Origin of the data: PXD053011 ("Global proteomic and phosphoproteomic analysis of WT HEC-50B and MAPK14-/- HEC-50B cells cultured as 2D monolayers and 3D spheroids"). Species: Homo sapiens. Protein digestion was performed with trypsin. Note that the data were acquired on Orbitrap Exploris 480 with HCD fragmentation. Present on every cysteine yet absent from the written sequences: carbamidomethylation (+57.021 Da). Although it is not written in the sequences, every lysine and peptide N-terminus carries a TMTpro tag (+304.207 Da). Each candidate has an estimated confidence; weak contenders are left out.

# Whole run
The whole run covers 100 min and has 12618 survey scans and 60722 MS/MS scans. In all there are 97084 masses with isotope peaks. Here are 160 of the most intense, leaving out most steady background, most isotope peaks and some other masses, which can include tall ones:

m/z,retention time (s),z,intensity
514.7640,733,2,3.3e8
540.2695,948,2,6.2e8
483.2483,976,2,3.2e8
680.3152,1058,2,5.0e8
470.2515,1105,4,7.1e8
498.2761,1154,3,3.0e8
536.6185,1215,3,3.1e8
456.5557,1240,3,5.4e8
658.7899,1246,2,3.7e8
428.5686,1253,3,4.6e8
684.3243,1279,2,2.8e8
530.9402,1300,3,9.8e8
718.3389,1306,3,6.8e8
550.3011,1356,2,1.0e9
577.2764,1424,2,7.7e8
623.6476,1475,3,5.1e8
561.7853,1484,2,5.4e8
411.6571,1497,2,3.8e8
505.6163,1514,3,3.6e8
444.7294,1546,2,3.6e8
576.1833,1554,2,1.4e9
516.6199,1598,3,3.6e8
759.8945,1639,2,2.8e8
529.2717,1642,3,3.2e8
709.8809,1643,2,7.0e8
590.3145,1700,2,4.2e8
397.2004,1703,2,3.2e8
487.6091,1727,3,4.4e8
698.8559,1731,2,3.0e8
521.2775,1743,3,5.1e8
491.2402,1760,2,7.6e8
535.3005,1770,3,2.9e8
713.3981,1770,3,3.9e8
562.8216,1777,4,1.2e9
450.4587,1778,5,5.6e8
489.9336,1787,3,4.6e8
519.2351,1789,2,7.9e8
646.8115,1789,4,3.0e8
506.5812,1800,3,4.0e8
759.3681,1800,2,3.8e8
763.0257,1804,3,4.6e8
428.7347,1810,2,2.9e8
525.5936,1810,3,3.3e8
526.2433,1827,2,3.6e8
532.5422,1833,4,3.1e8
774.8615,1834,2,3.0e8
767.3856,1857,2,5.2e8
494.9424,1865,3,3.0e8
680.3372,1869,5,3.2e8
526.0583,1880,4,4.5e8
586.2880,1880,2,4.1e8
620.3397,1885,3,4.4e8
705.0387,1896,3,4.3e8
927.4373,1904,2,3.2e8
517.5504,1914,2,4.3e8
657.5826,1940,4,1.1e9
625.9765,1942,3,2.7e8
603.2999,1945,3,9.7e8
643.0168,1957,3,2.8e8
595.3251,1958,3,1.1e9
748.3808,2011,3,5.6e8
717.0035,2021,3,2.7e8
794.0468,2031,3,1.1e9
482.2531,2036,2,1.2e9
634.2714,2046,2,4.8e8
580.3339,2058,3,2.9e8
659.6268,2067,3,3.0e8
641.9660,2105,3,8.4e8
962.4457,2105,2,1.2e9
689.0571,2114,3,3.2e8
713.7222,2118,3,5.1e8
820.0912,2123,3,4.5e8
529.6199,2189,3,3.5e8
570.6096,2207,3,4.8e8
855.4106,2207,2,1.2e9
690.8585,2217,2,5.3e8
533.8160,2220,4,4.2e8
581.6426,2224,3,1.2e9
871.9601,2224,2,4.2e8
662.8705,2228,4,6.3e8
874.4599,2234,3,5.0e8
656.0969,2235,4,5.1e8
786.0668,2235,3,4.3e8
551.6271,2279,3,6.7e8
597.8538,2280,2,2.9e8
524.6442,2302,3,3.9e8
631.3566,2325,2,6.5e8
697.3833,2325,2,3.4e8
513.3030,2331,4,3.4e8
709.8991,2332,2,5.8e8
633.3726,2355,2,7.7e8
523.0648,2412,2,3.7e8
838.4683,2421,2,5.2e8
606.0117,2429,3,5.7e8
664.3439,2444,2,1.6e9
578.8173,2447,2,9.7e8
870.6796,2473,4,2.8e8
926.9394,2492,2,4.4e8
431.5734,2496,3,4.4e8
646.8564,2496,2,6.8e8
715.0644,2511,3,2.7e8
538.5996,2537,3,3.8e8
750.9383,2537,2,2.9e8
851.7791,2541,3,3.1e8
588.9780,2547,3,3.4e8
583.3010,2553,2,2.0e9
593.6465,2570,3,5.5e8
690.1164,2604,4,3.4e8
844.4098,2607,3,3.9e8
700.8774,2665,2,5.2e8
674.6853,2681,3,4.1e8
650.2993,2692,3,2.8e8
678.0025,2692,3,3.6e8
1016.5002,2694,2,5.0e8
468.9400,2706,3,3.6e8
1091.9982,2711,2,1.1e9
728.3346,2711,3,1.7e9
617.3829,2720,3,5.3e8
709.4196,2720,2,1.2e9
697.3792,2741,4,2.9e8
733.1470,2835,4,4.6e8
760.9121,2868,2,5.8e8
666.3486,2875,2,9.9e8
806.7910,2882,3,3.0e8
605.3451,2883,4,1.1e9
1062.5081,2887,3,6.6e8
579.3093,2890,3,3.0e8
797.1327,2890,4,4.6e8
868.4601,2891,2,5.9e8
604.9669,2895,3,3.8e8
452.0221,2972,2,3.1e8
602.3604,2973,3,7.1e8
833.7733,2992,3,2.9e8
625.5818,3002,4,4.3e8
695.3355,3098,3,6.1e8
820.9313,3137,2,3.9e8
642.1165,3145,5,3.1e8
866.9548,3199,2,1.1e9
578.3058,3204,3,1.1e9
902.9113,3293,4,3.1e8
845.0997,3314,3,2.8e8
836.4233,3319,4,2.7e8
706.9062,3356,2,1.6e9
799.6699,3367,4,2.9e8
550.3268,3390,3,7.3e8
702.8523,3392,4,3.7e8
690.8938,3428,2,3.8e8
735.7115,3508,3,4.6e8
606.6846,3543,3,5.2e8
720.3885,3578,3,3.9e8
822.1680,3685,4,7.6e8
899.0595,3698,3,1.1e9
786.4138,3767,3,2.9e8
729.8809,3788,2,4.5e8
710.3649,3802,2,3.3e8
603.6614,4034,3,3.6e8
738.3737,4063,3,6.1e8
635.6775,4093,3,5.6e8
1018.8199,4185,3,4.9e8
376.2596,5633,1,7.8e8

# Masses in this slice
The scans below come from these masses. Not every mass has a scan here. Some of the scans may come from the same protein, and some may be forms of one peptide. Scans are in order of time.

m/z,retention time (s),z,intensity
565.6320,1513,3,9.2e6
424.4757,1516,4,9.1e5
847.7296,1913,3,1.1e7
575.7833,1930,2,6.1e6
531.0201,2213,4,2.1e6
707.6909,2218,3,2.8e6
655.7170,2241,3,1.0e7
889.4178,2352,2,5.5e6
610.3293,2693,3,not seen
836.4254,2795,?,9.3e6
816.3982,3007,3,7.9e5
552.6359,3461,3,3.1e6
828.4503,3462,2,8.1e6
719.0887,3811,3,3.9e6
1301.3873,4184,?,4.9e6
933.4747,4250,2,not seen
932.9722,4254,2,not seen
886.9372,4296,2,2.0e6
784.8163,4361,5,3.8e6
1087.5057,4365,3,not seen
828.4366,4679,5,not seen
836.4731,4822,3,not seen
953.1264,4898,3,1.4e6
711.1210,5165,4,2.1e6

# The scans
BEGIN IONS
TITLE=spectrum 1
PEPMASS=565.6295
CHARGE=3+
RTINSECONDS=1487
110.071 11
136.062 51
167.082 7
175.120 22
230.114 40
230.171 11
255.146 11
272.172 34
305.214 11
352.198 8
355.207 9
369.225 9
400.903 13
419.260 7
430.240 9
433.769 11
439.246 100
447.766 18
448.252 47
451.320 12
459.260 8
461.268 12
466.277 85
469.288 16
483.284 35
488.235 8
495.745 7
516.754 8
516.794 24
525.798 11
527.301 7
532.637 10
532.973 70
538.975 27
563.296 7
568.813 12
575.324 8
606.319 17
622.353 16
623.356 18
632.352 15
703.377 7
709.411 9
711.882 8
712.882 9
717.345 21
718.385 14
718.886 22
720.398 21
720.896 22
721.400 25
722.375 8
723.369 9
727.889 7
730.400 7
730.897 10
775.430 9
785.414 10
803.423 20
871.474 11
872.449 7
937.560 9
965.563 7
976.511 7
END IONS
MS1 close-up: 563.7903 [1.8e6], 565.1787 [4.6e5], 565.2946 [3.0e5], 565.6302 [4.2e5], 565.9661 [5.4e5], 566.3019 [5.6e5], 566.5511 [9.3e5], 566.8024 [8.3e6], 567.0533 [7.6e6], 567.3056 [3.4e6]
Sequences that fit:
- RHGAPAAPS(ph)PPPR 0.90
From: TBC1 domain family member 10B (TBC1D10B, Q4KMP7)
Fragment assignments: immonium H at 110.07 | y1+ at 175.12 | y2-NH3+ at 255.15 | y2+ at 272.17 | whole tag at 305.21 | y3-NH3+ at 352.20 | b4-NH3++ at 355.21 | y3+ at 369.23 | b6++ at 447.77 | y4+ at 466.28 | b7++ at 483.28 | parent-H3PO4+++ at 532.97 | y6-H3PO4+ at 632.35 | b4-NH3+ at 709.41 | y9-H3PO4+ at 871.47 | a7+ at 937.56 | b7+ at 965.56

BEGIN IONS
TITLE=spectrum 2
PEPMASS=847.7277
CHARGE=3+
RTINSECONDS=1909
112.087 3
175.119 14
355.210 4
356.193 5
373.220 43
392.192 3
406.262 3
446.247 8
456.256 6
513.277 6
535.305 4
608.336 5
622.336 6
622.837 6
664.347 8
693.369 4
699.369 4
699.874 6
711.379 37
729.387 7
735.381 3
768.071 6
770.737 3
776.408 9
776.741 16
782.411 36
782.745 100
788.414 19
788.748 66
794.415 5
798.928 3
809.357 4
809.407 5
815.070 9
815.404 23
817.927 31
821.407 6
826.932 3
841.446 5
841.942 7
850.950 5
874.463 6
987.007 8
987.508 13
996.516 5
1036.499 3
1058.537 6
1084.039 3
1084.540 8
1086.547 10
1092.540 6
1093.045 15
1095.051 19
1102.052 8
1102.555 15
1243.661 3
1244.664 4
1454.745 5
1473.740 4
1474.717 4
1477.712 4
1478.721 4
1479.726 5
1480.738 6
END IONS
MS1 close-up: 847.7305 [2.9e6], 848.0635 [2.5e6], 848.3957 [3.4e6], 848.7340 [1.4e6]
Sequences that fit:
- TEEARPSPAPGPGT(ph)PTGT(ph)PTR 0.98
From: TBC1 domain family member 10B (TBC1D10B, Q4KMP7)
Fragment assignments: immonium R-NH3 at 112.09 | y1+ at 175.12 | y3-H2O+ at 355.21 | y3-NH3+ at 356.19 | y3+ at 373.22 | b1+ at 406.26 | b5++ at 446.25 | y4-H3PO4+ at 456.26 | y5-H3PO4+ at 513.28 | b2+ at 535.31 | b9++ at 622.34 | b9++ 13C at 622.84 | b3+ at 664.35 | b11++ at 699.37 | b11++ 13C at 699.87 | y7-H3PO4+ at 711.38 | b4+ at 735.38 | b13++ at 776.41 | y7+ at 809.36 | parent-H3PO4+++ at 815.07 | parent-H3PO4+++ 13C at 815.40 | b14-H3PO4++ at 817.93 | b5-NH3+ at 874.46 | b7-NH3+ at 1058.54 | b9+ at 1243.66 | b9+ 13C at 1244.66

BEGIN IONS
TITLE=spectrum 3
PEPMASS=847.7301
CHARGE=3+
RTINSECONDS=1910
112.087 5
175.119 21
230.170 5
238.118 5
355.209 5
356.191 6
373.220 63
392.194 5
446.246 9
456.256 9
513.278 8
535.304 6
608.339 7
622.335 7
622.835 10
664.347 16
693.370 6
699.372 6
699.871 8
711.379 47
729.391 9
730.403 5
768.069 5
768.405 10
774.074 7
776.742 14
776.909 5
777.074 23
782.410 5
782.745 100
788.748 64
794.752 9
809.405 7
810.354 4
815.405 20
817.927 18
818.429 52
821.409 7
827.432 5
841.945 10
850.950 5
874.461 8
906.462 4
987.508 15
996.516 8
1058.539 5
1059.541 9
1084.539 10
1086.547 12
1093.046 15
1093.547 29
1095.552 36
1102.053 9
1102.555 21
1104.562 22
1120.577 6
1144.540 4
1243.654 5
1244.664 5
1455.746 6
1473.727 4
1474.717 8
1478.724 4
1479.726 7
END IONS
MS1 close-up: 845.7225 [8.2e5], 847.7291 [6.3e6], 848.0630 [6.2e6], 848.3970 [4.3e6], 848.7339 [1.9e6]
The same precursor as scan 2 and at about the same time. Shared peaks include that scan's b2+, b3+, b5++, b9+, b9++, b11++, y1+ and y3+.
Sequences that fit:
- TEEARPSPAPGPGT(ph)PTGT(ph)PTR 0.98
From: TBC1 domain family member 10B (TBC1D10B, Q4KMP7)
Fragment assignments: immonium R-NH3 at 112.09 | y1+ at 175.12 | y3-H2O+ at 355.21 | y3-NH3+ at 356.19 | y3+ at 373.22 | b5++ at 446.25 | y4-H3PO4+ at 456.26 | y5-H3PO4+ at 513.28 | b2+ at 535.30 | b9++ at 622.34 | b9++ 13C at 622.84 | b3+ at 664.35 | b11++ at 699.37 | b11++ 13C at 699.87 | y7-H3PO4+ at 711.38 | b14-H3PO4++ at 817.93 | b5-NH3+ at 874.46 | b7-NH3+ at 1058.54 | b9+ at 1243.65 | b9+ 13C at 1244.66

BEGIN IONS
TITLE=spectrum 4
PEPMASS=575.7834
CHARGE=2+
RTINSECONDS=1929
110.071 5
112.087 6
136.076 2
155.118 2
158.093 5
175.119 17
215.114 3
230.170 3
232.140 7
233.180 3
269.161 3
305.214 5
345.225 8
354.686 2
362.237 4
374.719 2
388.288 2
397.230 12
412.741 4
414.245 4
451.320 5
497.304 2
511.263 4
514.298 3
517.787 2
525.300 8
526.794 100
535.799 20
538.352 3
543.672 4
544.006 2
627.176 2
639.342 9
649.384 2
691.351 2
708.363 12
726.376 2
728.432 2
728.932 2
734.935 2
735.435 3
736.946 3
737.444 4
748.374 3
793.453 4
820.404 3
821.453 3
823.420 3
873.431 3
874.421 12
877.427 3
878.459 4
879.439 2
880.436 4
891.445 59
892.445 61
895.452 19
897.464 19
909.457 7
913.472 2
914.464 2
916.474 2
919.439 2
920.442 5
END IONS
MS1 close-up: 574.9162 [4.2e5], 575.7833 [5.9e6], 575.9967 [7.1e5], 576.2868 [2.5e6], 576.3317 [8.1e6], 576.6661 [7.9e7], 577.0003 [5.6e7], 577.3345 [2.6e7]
Sequences that fit:
- GYNS(ph)IGR 0.99
From: Heterogeneous nuclear ribonucleoprotein H (HNRNPH1, P31943) (or a close relative)
Fragment assignments: immonium R-NH3 at 112.09 | immonium Y at 136.08 | y1-NH3+ at 158.09 | y1+ at 175.12 | y2-NH3+ at 215.11 | y2+ at 232.14 | whole tag at 305.21 | y3+ at 345.23 | b1+ at 362.24 | y4-H3PO4+ at 414.25 | a2+ at 497.30 | b2+ at 525.30 | parent-H3PO4++ at 526.79 | b3+ at 639.34 | y6-H3PO4+ at 691.35 | b4-H3PO4+ at 708.36 | b5-H3PO4+ at 821.45

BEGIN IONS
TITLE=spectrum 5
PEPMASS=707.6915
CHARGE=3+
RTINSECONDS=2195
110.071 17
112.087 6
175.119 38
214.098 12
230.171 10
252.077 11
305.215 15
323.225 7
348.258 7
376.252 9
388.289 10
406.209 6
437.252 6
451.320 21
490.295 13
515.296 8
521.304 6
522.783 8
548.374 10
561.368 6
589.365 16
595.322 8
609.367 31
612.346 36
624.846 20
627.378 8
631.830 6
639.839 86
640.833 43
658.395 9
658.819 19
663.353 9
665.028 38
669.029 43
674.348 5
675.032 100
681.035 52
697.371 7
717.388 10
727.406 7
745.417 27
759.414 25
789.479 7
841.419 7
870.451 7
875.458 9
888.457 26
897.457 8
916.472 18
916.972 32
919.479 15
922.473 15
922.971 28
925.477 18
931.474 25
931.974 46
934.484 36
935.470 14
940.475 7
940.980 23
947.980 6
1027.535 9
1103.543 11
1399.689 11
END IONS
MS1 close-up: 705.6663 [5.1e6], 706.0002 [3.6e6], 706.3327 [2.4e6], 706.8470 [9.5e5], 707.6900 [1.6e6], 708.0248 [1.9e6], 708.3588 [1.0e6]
Sequences that fit:
- ANVSS(ph)PHREFPPATAR 0.95
From: Proteasome inhibitor PI31 subunit (PSMF1, Q92530)
Fragment assignments: immonium H at 110.07 | immonium R-NH3 at 112.09 | y1+ at 175.12 | whole tag at 305.22 | a1+ at 348.26 | b1+ at 376.25 | b2+ at 490.30 | y5+ at 515.30 | y9++ at 522.78 | a3+ at 561.37 | b3+ at 589.37 | y6-NH3+ at 595.32 | y6+ at 612.35 | y11++ at 639.84 | y12-H3PO4++ at 674.35 | parent-H3PO4+++ at 675.03 | b5-H3PO4+ at 745.42 | y7+ at 759.41 | y8-H2O+ at 870.45 | y8+ at 888.46 | y9-NH3+ at 1027.54

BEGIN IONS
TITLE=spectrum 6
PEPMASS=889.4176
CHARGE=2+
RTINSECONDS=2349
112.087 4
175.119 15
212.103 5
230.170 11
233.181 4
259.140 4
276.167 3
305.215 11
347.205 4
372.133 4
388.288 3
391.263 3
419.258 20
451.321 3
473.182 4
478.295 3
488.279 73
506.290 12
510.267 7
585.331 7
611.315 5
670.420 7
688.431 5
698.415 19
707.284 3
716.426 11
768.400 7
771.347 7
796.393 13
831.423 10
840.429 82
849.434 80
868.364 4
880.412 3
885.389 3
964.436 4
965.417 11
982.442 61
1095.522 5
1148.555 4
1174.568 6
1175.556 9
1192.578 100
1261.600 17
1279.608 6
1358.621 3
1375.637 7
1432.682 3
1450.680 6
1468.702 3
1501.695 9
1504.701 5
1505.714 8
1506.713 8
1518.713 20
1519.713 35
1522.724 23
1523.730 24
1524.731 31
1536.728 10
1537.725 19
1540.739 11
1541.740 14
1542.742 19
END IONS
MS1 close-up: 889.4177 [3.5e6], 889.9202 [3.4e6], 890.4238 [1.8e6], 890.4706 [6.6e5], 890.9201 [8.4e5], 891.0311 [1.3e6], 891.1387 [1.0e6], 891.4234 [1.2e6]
Sequences that fit:
- NS(ph)PLPNCTYATR 0.99
From: Tight junction-associated protein 1 (TJAP1, Q5JTD0)
Fragment assignments: immonium R-NH3 at 112.09 | y1+ at 175.12 | PN internal at 212.10 | y2-NH3+ at 259.14 | y2+ at 276.17 | whole tag at 305.22 | y3+ at 347.21 | PNC internal at 372.13 | a1+ at 391.26 | b1+ at 419.26 | PNCT internal at 473.18 | b2-H3PO4+ at 488.28 | y4+ at 510.27 | b3-H3PO4+ at 585.33 | y5+ at 611.32 | b4-H3PO4+ at 698.42 | PNCTYA internal at 707.28 | a4+ at 768.40 | y6+ at 771.35 | b4+ at 796.39 | parent-H3PO4++ at 840.43 | y7-NH3+ at 868.36 | parent-H2O++ at 880.41 | y7+ at 885.39 | y8-H2O+ at 964.44 | y8-NH3+ at 965.42 | y8+ at 982.44 | y9+ at 1095.52 | y10-H2O+ at 1174.57 | y10-NH3+ at 1175.56 | y10+ at 1192.58 | y11-H3PO4+ at 1261.60

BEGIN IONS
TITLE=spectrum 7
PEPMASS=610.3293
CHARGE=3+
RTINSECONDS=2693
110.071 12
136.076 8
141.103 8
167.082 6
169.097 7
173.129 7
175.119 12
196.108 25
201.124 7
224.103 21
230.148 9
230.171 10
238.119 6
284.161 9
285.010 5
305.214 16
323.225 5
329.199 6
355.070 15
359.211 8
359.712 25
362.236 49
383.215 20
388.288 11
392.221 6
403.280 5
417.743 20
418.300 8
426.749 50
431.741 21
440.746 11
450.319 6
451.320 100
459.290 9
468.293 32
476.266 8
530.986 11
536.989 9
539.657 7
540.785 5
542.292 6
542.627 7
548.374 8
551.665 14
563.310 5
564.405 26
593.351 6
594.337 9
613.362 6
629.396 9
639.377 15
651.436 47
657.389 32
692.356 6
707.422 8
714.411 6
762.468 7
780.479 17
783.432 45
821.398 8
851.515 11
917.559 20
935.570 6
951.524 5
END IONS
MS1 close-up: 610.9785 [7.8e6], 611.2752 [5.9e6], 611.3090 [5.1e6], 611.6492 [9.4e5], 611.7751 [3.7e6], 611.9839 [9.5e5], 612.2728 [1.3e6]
Sequences that fit:
- GPPTGS(ph)PAESIK 0.99
From: Ataxin-7 (ATXN7, O15265)
Fragment assignments: PA-CO internal at 141.10 | PA internal at 169.10 | SI-CO internal at 173.13 | SI internal at 201.12 | whole tag at 305.21 | b1+ at 362.24 | y1+ at 451.32 | b2+ at 459.29 | y2+ at 564.41 | a4+ at 629.40 | b4-H2O+ at 639.38 | y3+ at 651.44 | b4+ at 657.39 | b5+ at 714.41 | y4-H2O+ at 762.47 | y4+ at 780.48 | b6-H3PO4+ at 783.43 | y5+ at 851.52 | b8-H3PO4+ at 951.52

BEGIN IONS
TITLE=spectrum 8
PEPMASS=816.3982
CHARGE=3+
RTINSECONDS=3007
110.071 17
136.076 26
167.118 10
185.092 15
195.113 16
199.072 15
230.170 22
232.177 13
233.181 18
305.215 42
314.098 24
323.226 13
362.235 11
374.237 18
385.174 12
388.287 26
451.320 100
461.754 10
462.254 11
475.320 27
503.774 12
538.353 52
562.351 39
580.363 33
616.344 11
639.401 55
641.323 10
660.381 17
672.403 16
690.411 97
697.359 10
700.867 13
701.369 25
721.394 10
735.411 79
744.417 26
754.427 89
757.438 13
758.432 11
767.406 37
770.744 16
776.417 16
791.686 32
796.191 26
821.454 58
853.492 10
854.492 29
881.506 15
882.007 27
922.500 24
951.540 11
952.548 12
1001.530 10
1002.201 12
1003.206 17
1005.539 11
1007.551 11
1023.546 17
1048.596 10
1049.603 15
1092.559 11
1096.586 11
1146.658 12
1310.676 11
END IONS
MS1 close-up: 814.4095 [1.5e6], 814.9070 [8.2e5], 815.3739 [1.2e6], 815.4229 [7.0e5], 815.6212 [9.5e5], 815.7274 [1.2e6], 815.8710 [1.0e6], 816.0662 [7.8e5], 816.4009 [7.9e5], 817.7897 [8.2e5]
Sequences that fit:
- GLSQMTTS(ph)ADTDVDTSK via the M+2 peak 0.50
- GLSQMTTSADT(ph)DVDTSK via the M+2 peak 0.45
The peaks do not settle the modification site.
From: Beta-adducin (ADD2, P35612)
Fragment assignments for the first candidate: whole tag at 305.22 | b1+ at 362.24 | y1+ at 451.32 | b2+ at 475.32 | y2+ at 538.35 | b3+ at 562.35 | y3+ at 639.40 | b4-H2O+ at 672.40 | b4+ at 690.41 | y4+ at 754.43 | b5+ at 821.45 | y5+ at 853.49 | y5+ 13C at 854.49 | b6+ at 922.50 | b7-H2O+ at 1005.54 | b7+ at 1023.55 | b8-H3PO4+ at 1092.56

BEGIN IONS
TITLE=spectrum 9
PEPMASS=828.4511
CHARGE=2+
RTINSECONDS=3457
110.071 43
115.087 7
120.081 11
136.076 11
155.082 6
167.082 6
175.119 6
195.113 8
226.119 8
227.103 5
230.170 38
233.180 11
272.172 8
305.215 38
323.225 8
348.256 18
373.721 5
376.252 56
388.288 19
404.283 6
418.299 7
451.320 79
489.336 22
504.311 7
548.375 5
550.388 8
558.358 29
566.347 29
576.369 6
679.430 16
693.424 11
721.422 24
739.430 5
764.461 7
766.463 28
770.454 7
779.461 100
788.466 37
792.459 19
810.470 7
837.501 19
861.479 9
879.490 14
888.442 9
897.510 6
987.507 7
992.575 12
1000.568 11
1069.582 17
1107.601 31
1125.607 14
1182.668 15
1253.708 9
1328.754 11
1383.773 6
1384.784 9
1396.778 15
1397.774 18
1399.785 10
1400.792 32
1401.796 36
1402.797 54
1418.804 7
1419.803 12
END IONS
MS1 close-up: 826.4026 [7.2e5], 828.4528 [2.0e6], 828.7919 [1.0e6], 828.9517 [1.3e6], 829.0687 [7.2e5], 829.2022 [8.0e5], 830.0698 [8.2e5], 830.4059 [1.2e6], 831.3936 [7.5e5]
Sequences that fit:
- ALS(ph)YASLDK 0.99
From: Rapamycin-insensitive companion of mTOR (RICTOR, Q6R327)
Fragment assignments: immonium Y at 136.08 | whole tag at 305.22 | a1+ at 348.26 | b1+ at 376.25 | y1+ at 451.32 | b2+ at 489.34 | b3-H3PO4+ at 558.36 | y2+ at 566.35 | y3+ at 679.43 | b4-H3PO4+ at 721.42 | y4+ at 766.46 | parent-H3PO4++ at 779.46 | b5-H3PO4+ at 792.46 | y5+ at 837.50 | b6-H3PO4+ at 879.49 | b7-H3PO4+ at 992.58 | y6+ at 1000.57 | y7-H3PO4+ at 1069.58 | b8-H3PO4+ at 1107.60 | y8-H3PO4+ at 1182.67

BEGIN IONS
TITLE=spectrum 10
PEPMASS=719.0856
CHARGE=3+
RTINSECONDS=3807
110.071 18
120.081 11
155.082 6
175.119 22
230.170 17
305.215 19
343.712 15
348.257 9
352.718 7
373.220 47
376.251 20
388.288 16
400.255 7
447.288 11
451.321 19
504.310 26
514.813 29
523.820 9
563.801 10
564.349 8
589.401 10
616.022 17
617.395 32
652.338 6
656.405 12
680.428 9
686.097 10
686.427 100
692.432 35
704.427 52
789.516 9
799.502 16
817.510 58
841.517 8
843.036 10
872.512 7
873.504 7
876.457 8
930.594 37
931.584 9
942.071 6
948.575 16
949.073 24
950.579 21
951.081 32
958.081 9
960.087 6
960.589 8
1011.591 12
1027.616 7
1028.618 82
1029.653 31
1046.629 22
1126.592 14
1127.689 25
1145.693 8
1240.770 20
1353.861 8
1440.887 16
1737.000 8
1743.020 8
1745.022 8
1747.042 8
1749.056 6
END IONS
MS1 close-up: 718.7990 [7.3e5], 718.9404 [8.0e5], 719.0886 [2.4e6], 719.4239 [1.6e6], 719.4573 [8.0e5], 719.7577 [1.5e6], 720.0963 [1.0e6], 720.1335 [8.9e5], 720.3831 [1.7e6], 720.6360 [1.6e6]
Sequences that fit:
- AAGISLIVPGKS(ph)PTR 0.99
From: Rap1 GTPase-activating protein 1 (RAP1GAP, P47736)
Fragment assignments: PG internal at 155.08 | y1+ at 175.12 | whole tag at 305.22 | a1+ at 348.26 | y3+ at 373.22 | b1+ at 376.25 | b2+ at 447.29 | b3+ at 504.31 | y7-H3PO4++ at 514.81 | y7++ at 563.80 | y8-H3PO4++ at 564.35 | a4+ at 589.40 | b4+ at 617.40 | parent-H3PO4+++ at 686.43 | b5+ at 704.43 | a6+ at 789.52 | b6-H2O+ at 799.50 | b6+ at 817.51 | y14-H3PO4++ at 841.52 | b12-H3PO4++ at 843.04 | b7+ at 930.59 | y7-H3PO4+ at 1028.62 | y7+ at 1126.59 | y8-H3PO4+ at 1127.69 | y9-H3PO4+ at 1240.77 | y10-H3PO4+ at 1353.86 | y11-H3PO4+ at 1440.89

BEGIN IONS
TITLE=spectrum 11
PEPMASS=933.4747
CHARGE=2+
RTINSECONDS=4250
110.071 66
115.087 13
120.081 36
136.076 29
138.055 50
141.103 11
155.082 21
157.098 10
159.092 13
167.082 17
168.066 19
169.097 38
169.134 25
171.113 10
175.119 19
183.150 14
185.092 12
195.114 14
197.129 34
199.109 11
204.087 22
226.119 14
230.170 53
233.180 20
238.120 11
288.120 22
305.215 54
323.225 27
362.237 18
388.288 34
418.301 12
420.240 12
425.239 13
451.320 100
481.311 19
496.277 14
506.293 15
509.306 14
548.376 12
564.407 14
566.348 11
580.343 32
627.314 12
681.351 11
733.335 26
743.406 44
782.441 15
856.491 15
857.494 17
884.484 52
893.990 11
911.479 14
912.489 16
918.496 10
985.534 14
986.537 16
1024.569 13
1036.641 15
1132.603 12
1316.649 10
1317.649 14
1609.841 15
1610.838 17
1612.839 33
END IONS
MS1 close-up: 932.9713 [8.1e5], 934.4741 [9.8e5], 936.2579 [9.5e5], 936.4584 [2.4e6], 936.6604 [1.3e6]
Sequences that fit:
- GFAYIEFS(ph)DK via the M+1 peak 0.99
From: Polyadenylate-binding protein 2 (PABPN1, Q86U42) (or a close relative)
Fragment assignments: immonium F at 120.08 | immonium Y at 136.08 | whole tag at 305.22 | b1+ at 362.24 | y1+ at 451.32 | a2+ at 481.31 | b2+ at 509.31 | y2+ at 566.35 | b3+ at 580.34 | b4+ at 743.41 | y4-H3PO4+ at 782.44 | b5+ at 856.49 | b5+ 13C at 857.49 | y5-H3PO4+ at 911.48 | y5-H3PO4+ 13C at 912.49 | b6+ at 985.53 | b6+ 13C at 986.54 | y6-H3PO4+ at 1024.57 | b7+ at 1132.60 | b9-H3PO4+ at 1316.65 | b9-H3PO4+ 13C at 1317.65

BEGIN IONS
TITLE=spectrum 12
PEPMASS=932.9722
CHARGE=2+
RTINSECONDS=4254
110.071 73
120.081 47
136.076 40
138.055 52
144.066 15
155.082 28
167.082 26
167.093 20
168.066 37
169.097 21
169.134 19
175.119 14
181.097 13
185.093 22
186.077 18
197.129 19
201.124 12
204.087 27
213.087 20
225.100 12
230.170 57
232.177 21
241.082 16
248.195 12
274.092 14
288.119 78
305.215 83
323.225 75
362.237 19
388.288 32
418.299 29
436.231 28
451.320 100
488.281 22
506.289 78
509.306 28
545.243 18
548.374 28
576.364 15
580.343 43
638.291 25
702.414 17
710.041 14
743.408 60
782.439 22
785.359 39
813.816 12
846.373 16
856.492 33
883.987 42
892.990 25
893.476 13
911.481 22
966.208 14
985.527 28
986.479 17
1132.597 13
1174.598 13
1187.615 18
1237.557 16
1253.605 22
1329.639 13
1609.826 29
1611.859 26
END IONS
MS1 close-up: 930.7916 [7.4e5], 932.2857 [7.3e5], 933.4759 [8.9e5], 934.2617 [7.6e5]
Sequences that fit:
- GFAYIEFS(ph)DK 0.99
From: Polyadenylate-binding protein 2 (PABPN1, Q86U42) (or a close relative)
Fragment assignments: immonium F at 120.08 | immonium Y at 136.08 | whole tag at 305.22 | b1+ at 362.24 | y1+ at 451.32 | b2+ at 509.31 | b3+ at 580.34 | b4+ at 743.41 | y4-H3PO4+ at 782.44 | b5+ at 856.49 | parent-H3PO4++ at 883.99 | y5-H3PO4+ at 911.48 | b6+ at 985.53 | b7+ at 1132.60

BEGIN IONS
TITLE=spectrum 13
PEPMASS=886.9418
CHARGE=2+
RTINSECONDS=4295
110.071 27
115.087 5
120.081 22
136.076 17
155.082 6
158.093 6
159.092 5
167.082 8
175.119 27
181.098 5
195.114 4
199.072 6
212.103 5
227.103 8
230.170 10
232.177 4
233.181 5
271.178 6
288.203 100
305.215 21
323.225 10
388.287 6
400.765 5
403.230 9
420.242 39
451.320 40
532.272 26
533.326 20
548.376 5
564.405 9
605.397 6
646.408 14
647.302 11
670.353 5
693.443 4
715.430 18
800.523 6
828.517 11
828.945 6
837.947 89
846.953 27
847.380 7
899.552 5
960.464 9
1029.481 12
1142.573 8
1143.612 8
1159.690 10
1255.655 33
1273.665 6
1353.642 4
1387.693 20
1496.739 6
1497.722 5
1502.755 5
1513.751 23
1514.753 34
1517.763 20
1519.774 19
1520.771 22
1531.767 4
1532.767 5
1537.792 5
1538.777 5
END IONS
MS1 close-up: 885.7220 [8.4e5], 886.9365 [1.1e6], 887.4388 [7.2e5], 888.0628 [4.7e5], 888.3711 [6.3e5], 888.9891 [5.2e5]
Sequences that fit:
- DIIS(ph)IAEDEDLR 0.90
From: X-ray repair cross-complementing protein 6 (XRCC6, P12956)
Fragment assignments: y1-NH3+ at 158.09 | y1+ at 175.12 | y2-NH3+ at 271.18 | y2+ at 288.20 | whole tag at 305.22 | y3+ at 403.23 | b1+ at 420.24 | y4+ at 532.27 | b2+ at 533.33 | b3+ at 646.41 | y5+ at 647.30 | b4-H3PO4+ at 715.43 | b5-H3PO4+ at 828.52 | parent-H3PO4++ at 837.95 | y7+ at 847.38 | b6-H3PO4+ at 899.55 | y8+ at 960.46 | y9-H3PO4+ at 1029.48 | y10-H3PO4+ at 1142.57 | b8-H3PO4+ at 1143.61 | y11-H3PO4+ at 1255.66 | y11+ at 1353.64 | b10-H3PO4+ at 1387.69

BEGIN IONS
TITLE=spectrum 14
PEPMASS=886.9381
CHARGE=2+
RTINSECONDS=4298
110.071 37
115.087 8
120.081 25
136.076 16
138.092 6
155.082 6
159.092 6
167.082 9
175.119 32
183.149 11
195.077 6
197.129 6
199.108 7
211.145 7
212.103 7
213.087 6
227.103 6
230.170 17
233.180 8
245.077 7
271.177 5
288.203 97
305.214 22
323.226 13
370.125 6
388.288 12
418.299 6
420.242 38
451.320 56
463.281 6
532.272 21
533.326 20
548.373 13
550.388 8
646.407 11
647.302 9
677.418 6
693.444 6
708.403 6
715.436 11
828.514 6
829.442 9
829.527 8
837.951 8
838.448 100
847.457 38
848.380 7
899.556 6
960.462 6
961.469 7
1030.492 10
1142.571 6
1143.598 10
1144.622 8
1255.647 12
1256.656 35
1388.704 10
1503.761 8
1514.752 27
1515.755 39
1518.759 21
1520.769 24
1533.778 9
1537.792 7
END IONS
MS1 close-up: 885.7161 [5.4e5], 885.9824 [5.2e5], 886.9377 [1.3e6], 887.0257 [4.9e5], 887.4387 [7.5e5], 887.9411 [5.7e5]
The same precursor as scan 13 and at about the same time. Shared peaks include scan 13's b1+, b2+, b3+, y1+, y2+, y4+, y5+ and y8+.
Sequences that fit:
- DIIS(ph)IAEDEDLR 0.99
From: X-ray repair cross-complementing protein 6 (XRCC6, P12956)
Fragment assignments: y1+ at 175.12 | y2-NH3+ at 271.18 | y2+ at 288.20 | whole tag at 305.21 | b1+ at 420.24 | y4+ at 532.27 | b2+ at 533.33 | b3+ at 646.41 | y5+ at 647.30 | b4-H3PO4+ at 715.44 | b5-H3PO4+ at 828.51 | parent-H3PO4++ at 837.95 | b6-H3PO4+ at 899.56 | y8+ at 960.46 | y10-H3PO4+ at 1142.57 | y11-H3PO4+ at 1255.65

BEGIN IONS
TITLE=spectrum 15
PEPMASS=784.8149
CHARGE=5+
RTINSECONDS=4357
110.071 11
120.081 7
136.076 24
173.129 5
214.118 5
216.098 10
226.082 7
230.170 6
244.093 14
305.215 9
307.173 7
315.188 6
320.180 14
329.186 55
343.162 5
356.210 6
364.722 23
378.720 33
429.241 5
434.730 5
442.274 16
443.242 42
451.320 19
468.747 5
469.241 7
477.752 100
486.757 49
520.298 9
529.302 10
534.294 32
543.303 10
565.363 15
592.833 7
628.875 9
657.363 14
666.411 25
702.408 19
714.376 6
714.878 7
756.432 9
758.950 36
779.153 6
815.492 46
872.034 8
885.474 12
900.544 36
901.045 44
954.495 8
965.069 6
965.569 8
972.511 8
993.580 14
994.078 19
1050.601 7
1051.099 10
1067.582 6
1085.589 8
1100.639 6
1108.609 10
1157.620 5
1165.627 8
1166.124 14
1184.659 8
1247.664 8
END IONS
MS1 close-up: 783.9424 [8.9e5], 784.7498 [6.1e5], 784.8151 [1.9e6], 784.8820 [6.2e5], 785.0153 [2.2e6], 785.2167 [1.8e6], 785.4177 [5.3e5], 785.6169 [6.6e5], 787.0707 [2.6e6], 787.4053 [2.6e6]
Sequences that fit:
- HTNVESLVNEYDDNGEGIILFRPSHLTNK 0.99
From: Protein disulfide-isomerase A3 (PDIA3, P30101)
Fragment assignments: immonium H at 110.07 | immonium F at 120.08 | immonium Y at 136.08 | NV internal at 214.12 | TN internal at 216.10 | NE-H2O internal at 226.08 | NE internal at 244.09 | whole tag at 305.22 | b3-H2O++ at 320.18 | b3++ at 329.19 | NVE internal at 343.16 | b4++ at 378.72 | b5-NH3++ at 434.73 | b1+ at 442.27 | b5++ at 443.24 | y1+ at 451.32 | b6-H2O++ at 477.75 | b6++ at 486.76 | b7-H2O++ at 534.29 | b7++ at 543.30 | y2+ at 565.36 | b8++ at 592.83 | y8++ at 628.88 | b3+ at 657.36 | y3+ at 666.41 | y9++ at 702.41 | b10++ at 714.38 | b10++ 13C at 714.88 | b4+ at 756.43 | y10++ at 758.95 | y11++ at 815.49 | y12++ at 872.03 | b5+ at 885.47 | y13++ at 900.54 | y13++ 13C at 901.05 | b6-H2O+ at 954.50 | y14++ at 965.07 | y14++ 13C at 965.57 | b6+ at 972.51 | y15++ at 993.58 | y15++ 13C at 994.08 | y16++ at 1050.60 | y16++ 13C at 1051.10 | b7-H2O+ at 1067.58 | b7+ at 1085.59 | y7+ at 1100.64 | y18++ at 1165.63 | y18++ 13C at 1166.12 | b8+ at 1184.66

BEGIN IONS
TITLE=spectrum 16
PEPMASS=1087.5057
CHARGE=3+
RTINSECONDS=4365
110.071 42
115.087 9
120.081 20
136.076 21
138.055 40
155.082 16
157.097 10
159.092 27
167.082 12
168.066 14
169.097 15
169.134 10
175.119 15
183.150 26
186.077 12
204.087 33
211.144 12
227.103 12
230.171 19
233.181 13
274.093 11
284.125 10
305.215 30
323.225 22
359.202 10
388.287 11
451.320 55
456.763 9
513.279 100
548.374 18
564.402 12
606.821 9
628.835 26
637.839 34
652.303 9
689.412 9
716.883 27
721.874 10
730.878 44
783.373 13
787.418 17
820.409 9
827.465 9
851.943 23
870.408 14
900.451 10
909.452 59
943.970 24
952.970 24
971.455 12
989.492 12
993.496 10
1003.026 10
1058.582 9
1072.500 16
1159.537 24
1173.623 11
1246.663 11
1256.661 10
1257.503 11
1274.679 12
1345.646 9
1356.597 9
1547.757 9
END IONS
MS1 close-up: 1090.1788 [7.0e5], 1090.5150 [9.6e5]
Sequences that fit:
- RDSFIYSTWLEDSVSTTSGGSS(ph)PGPSR 0.85
- RDSFIYSTWLEDSVSTTSGGS(ph)SPGPSR 0.10
The peaks do not settle the modification site.
From: Rap1 GTPase-activating protein 1 (RAP1GAP, P47736)
Fragment assignments for the first candidate: immonium F at 120.08 | immonium Y at 136.08 | PG internal at 155.08 | immonium W at 159.09 | y1+ at 175.12 | whole tag at 305.22 | y3+ at 359.20 | y5+ at 513.28 | b8-H2O++ at 628.84 | b8++ at 637.84 | b9-H2O++ at 721.87 | b9++ at 730.88 | y9-H3PO4+ at 783.37 | b10++ at 787.42 | b11++ at 851.94 | y10-H3PO4+ at 870.41 | b12-H2O++ at 900.45 | b12++ at 909.45 | b13-H2O++ at 943.97 | b13++ at 952.97 | y11-H3PO4+ at 971.46 | b14-H2O++ at 993.50 | y12-H3PO4+ at 1072.50 | y13-H3PO4+ at 1159.54 | b7+ at 1173.62 | b8-H2O+ at 1256.66 | y13+ at 1257.50 | b8+ at 1274.68 | y15-H3PO4+ at 1345.65 | y14+ at 1356.60

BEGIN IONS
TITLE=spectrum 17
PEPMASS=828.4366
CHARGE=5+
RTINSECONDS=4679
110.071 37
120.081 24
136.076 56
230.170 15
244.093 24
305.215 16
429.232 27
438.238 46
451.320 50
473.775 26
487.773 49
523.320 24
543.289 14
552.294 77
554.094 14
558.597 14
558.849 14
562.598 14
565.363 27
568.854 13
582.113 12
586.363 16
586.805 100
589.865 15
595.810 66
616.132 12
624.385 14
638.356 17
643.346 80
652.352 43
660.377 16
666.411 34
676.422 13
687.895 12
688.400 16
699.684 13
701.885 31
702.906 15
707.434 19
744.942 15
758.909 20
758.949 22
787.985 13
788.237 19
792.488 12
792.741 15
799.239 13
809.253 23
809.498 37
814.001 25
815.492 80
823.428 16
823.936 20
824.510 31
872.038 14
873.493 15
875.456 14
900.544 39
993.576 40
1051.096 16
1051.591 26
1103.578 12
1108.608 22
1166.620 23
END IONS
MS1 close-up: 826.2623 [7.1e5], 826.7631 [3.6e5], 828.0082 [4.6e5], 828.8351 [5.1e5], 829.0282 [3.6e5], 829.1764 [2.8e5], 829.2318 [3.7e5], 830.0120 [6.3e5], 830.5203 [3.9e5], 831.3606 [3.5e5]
Compared with scan 15, the neutral mass is about 218.11 Da heavier. The peaks in common include that scan's y1+, y2+, y3+, y10++, y11++, y12++, y13++ and y15++. Shifted by that mass, divided by the ion's charge: scan 15's b1+ to 660.38 (b3+ here), b3++ to 438.24 (b5++ here), b4++ to 487.77 (b6++ here), b5+ to 1103.58 (b7+ here), b5++ to 552.29 (b7++ here).
Sequences that fit:
- FAHTNVESLVNEYDDNGEGIILFRPSHLTNK 0.99
From: Protein disulfide-isomerase A3 (PDIA3, P30101)
Fragment assignments: immonium H at 110.07 | immonium F at 120.08 | immonium Y at 136.08 | NE internal at 244.09 | whole tag at 305.22 | b5-H2O++ at 429.23 | b5++ at 438.24 | y1+ at 451.32 | b6++ at 487.77 | b2+ at 523.32 | b7-H2O++ at 543.29 | b7++ at 552.29 | y2+ at 565.36 | b8-H2O++ at 586.81 | b8++ at 595.81 | b9-H2O++ at 643.35 | b9++ at 652.35 | b3+ at 660.38 | y3+ at 666.41 | b10++ at 701.89 | b11++ at 758.91 | y10++ at 758.95 | y11++ at 815.49 | b12++ at 823.43 | b12++ 13C at 823.94 | y12++ at 872.04 | y13++ at 900.54 | y15++ at 993.58 | b7+ at 1103.58

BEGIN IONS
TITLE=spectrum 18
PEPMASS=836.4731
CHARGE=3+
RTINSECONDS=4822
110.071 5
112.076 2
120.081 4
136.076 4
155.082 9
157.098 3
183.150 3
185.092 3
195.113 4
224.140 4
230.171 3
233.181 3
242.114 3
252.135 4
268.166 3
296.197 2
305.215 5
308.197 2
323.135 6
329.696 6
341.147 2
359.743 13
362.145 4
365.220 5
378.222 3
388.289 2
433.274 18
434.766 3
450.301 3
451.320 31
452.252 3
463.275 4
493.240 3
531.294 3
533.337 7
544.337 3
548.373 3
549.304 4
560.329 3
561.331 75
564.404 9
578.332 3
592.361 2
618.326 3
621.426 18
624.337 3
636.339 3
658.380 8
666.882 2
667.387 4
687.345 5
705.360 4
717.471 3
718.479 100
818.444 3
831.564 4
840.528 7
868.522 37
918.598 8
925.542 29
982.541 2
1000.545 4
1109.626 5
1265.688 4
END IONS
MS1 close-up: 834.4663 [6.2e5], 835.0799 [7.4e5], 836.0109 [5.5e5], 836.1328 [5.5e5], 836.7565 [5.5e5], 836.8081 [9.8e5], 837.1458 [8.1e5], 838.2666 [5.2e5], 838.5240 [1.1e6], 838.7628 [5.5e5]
Sequences that fit:
- QQPPLGPSSS(ph)LLSLPGLK 0.55
- QQPPLGPSS(ph)SLLSLPGLK 0.40
The peaks do not settle the modification site.
From: TBC1 domain family member 10B (TBC1D10B, Q4KMP7)
Fragment assignments for the first candidate: GP internal at 155.08 | PS-CO internal at 157.10 | PS internal at 185.09 | PP internal at 195.11 | GPS internal at 242.11 | PLG internal at 268.17 | whole tag at 305.22 | PPL internal at 308.20 | y4++ at 359.74 | PPLG internal at 365.22 | b1+ at 433.27 | y1+ at 451.32 | PLGPS internal at 452.25 | a2+ at 533.34 | PPLGPS internal at 549.30 | b2+ at 561.33 | y2+ at 564.40 | y3+ at 621.43 | b3+ at 658.38 | y4+ at 718.48 | y5+ at 831.56 | a5+ at 840.53 | b5+ at 868.52 | y6+ at 918.60 | b6+ at 925.54 | b8+ at 1109.63 | b10-H3PO4+ at 1265.69

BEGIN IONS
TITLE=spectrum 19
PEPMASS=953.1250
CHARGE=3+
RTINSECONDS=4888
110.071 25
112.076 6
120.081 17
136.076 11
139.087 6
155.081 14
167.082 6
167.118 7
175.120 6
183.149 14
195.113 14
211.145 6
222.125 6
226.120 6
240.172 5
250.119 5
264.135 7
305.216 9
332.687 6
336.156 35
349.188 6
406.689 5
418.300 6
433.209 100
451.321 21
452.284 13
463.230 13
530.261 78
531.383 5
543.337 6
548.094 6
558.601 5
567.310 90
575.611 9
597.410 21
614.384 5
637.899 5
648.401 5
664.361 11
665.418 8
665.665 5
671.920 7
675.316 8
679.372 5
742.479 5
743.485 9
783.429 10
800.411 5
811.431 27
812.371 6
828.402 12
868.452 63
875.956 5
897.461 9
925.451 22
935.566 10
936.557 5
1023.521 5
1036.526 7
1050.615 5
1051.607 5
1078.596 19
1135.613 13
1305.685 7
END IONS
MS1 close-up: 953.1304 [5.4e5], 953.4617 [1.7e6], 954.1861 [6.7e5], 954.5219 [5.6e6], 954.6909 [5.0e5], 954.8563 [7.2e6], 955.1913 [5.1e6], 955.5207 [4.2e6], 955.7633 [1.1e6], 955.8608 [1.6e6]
Sequences that fit:
- FDPFGPIGTS(ph)PPGPNPDHLPPPGY 0.80
- FDPFGPIGT(ph)SPPGPNPDHLPPPGY 0.10
The peaks do not settle the modification site.
From: Proteasome inhibitor PI31 subunit (PSMF1, Q92530)
Fragment assignments for the first candidate: immonium H at 110.07 | immonium F at 120.08 | immonium Y at 136.08 | GP internal at 155.08 | PP-CO internal at 167.12 | PI-CO internal at 183.15 | PP internal at 195.11 | PI internal at 211.15 | whole tag at 305.22 | y3+ at 336.16 | PPGP internal at 349.19 | y4+ at 433.21 | b1+ at 452.28 | PDHL internal at 463.23 | y5+ at 530.26 | b2+ at 567.31 | b3+ at 664.36 | b4+ at 811.43 | b5+ at 868.45 | b7+ at 1078.60 | b8+ at 1135.61 | b10-H3PO4+ at 1305.69

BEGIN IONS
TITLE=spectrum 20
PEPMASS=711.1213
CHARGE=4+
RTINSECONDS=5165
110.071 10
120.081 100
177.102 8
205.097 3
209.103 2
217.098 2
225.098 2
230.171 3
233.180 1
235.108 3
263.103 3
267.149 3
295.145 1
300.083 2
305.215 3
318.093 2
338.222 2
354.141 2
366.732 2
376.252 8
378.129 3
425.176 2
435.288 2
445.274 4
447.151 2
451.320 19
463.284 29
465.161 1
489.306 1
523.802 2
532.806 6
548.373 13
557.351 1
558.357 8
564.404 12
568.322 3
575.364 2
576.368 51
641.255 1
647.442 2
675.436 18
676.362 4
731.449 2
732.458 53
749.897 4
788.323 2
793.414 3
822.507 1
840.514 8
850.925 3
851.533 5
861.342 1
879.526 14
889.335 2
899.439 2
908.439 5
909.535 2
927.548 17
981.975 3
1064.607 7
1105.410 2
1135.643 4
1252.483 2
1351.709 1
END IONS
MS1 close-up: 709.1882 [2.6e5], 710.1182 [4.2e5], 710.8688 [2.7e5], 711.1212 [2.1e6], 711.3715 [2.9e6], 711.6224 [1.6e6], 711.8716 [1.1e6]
Sequences that fit:
- ASIVGFFDDSFSEAHSEFLK 0.99
From: Protein disulfide-isomerase A3 (PDIA3, P30101)
Fragment assignments: immonium H at 110.07 | immonium F at 120.08 | GF-CO internal at 177.10 | GF internal at 205.10 | AH internal at 209.10 | SF-H2O internal at 217.10 | HS internal at 225.10 | SF internal at 235.11 | FD internal at 263.10 | FF-CO internal at 267.15 | FF internal at 295.15 | DDS-H2O internal at 300.08 | whole tag at 305.22 | DDS internal at 318.09 | HSE internal at 354.14 | b1+ at 376.25 | FDD internal at 378.13 | SEAH internal at 425.18 | a2+ at 435.29 | b2-H2O+ at 445.27 | y1+ at 451.32 | b2+ at 463.28 | FDDS internal at 465.16 | y6-H2O++ at 523.80 | y6++ at 532.81 | a3+ at 548.37 | b3-H2O+ at 558.36 | y2+ at 564.40 | y7++ at 568.32 | b3+ at 576.37 | a4+ at 647.44 | b4+ at 675.44 | y9++ at 676.36 | b5+ at 732.46 | y10++ at 749.90 | y11++ at 793.41 | y4-H2O+ at 822.51 | y4+ at 840.51 | y12++ at 850.93 | a6+ at 851.53 | b6+ at 879.53 | y13-H2O++ at 899.44 | y13++ at 908.44 | y5-H2O+ at 909.54 | y5+ at 927.55 | y14++ at 981.98 | y6+ at 1064.61 | y7+ at 1135.64 | y9+ at 1351.71

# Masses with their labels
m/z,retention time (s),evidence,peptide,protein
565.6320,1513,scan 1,RHGAPAAPS(ph)PPPR,TBC1D10B
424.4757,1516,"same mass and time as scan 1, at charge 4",RHGAPAAPS(ph)PPPR,TBC1D10B
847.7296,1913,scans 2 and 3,TEEARPSPAPGPGT(ph)PTGT(ph)PTR,TBC1D10B
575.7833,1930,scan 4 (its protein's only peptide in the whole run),GYNS(ph)IGR,HNRNPH1 (or a close relative) (rests on one peptide)
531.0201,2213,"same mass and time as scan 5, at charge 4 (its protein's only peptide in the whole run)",ANVSS(ph)PHREFPPATAR,PSMF1 (rests on one peptide)
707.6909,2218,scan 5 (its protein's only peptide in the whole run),ANVSS(ph)PHREFPPATAR,PSMF1 (rests on one peptide)
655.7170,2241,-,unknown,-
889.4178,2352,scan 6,NS(ph)PLPNCTYATR,TJAP1
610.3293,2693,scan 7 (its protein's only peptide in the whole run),GPPTGS(ph)PAESIK,ATXN7 (rests on one peptide)
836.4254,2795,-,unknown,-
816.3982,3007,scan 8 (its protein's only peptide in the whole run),GLSQMTTS(ph)ADTDVDTSK via the M+2 peak (site uncertain),ADD2 (rests on one peptide)
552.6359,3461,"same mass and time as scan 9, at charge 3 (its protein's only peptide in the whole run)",ALS(ph)YASLDK,RICTOR (rests on one peptide)
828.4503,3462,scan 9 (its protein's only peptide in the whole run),ALS(ph)YASLDK,RICTOR (rests on one peptide)
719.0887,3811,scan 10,AAGISLIVPGKS(ph)PTR,RAP1GAP
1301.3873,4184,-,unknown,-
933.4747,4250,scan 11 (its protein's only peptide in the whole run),GFAYIEFS(ph)DK via the M+1 peak,PABPN1 (or a close relative) (rests on one peptide)
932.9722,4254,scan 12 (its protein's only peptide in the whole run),GFAYIEFS(ph)DK,PABPN1 (or a close relative) (rests on one peptide)
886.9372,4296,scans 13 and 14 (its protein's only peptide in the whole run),DIIS(ph)IAEDEDLR,XRCC6 (rests on one peptide)
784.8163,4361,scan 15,HTNVESLVNEYDDNGEGIILFRPSHLTNK,PDIA3
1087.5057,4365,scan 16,RDSFIYSTWLEDSVSTTSGGSS(ph)PGPSR (site uncertain),RAP1GAP
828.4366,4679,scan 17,FAHTNVESLVNEYDDNGEGIILFRPSHLTNK,PDIA3
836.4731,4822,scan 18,QQPPLGPSSS(ph)LLSLPGLK (site uncertain),TBC1D10B
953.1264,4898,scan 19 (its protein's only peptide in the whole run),FDPFGPIGTS(ph)PPGPNPDHLPPPGY (site uncertain),PSMF1 (rests on one peptide)
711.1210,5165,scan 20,ASIVGFFDDSFSEAHSEFLK,PDIA3

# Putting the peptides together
- Scans 1, 2, 3 and 18: 3 peptides of TBC1 domain family member 10B (TBC1D10B, Q4KMP7). These scans cover residues 14-26, 135-155 and 649-666 of its 808 residues.
- Scans 5 and 19: 2 peptides of Proteasome inhibitor PI31 subunit (PSMF1, Q92530). These scans cover residues 149-164 and 243-266 of its 271 residues.
- Scans 10 and 16: 2 peptides of Rap1 GTPase-activating protein 1 (RAP1GAP, P47736). These scans cover residues 473-487 and 604-630 of its 663 residues.
- Scans 15, 17 and 20: 3 peptides of Protein disulfide-isomerase A3 (PDIA3, P30101). These scans cover residues 154-173 and 184-214 of its 505 residues.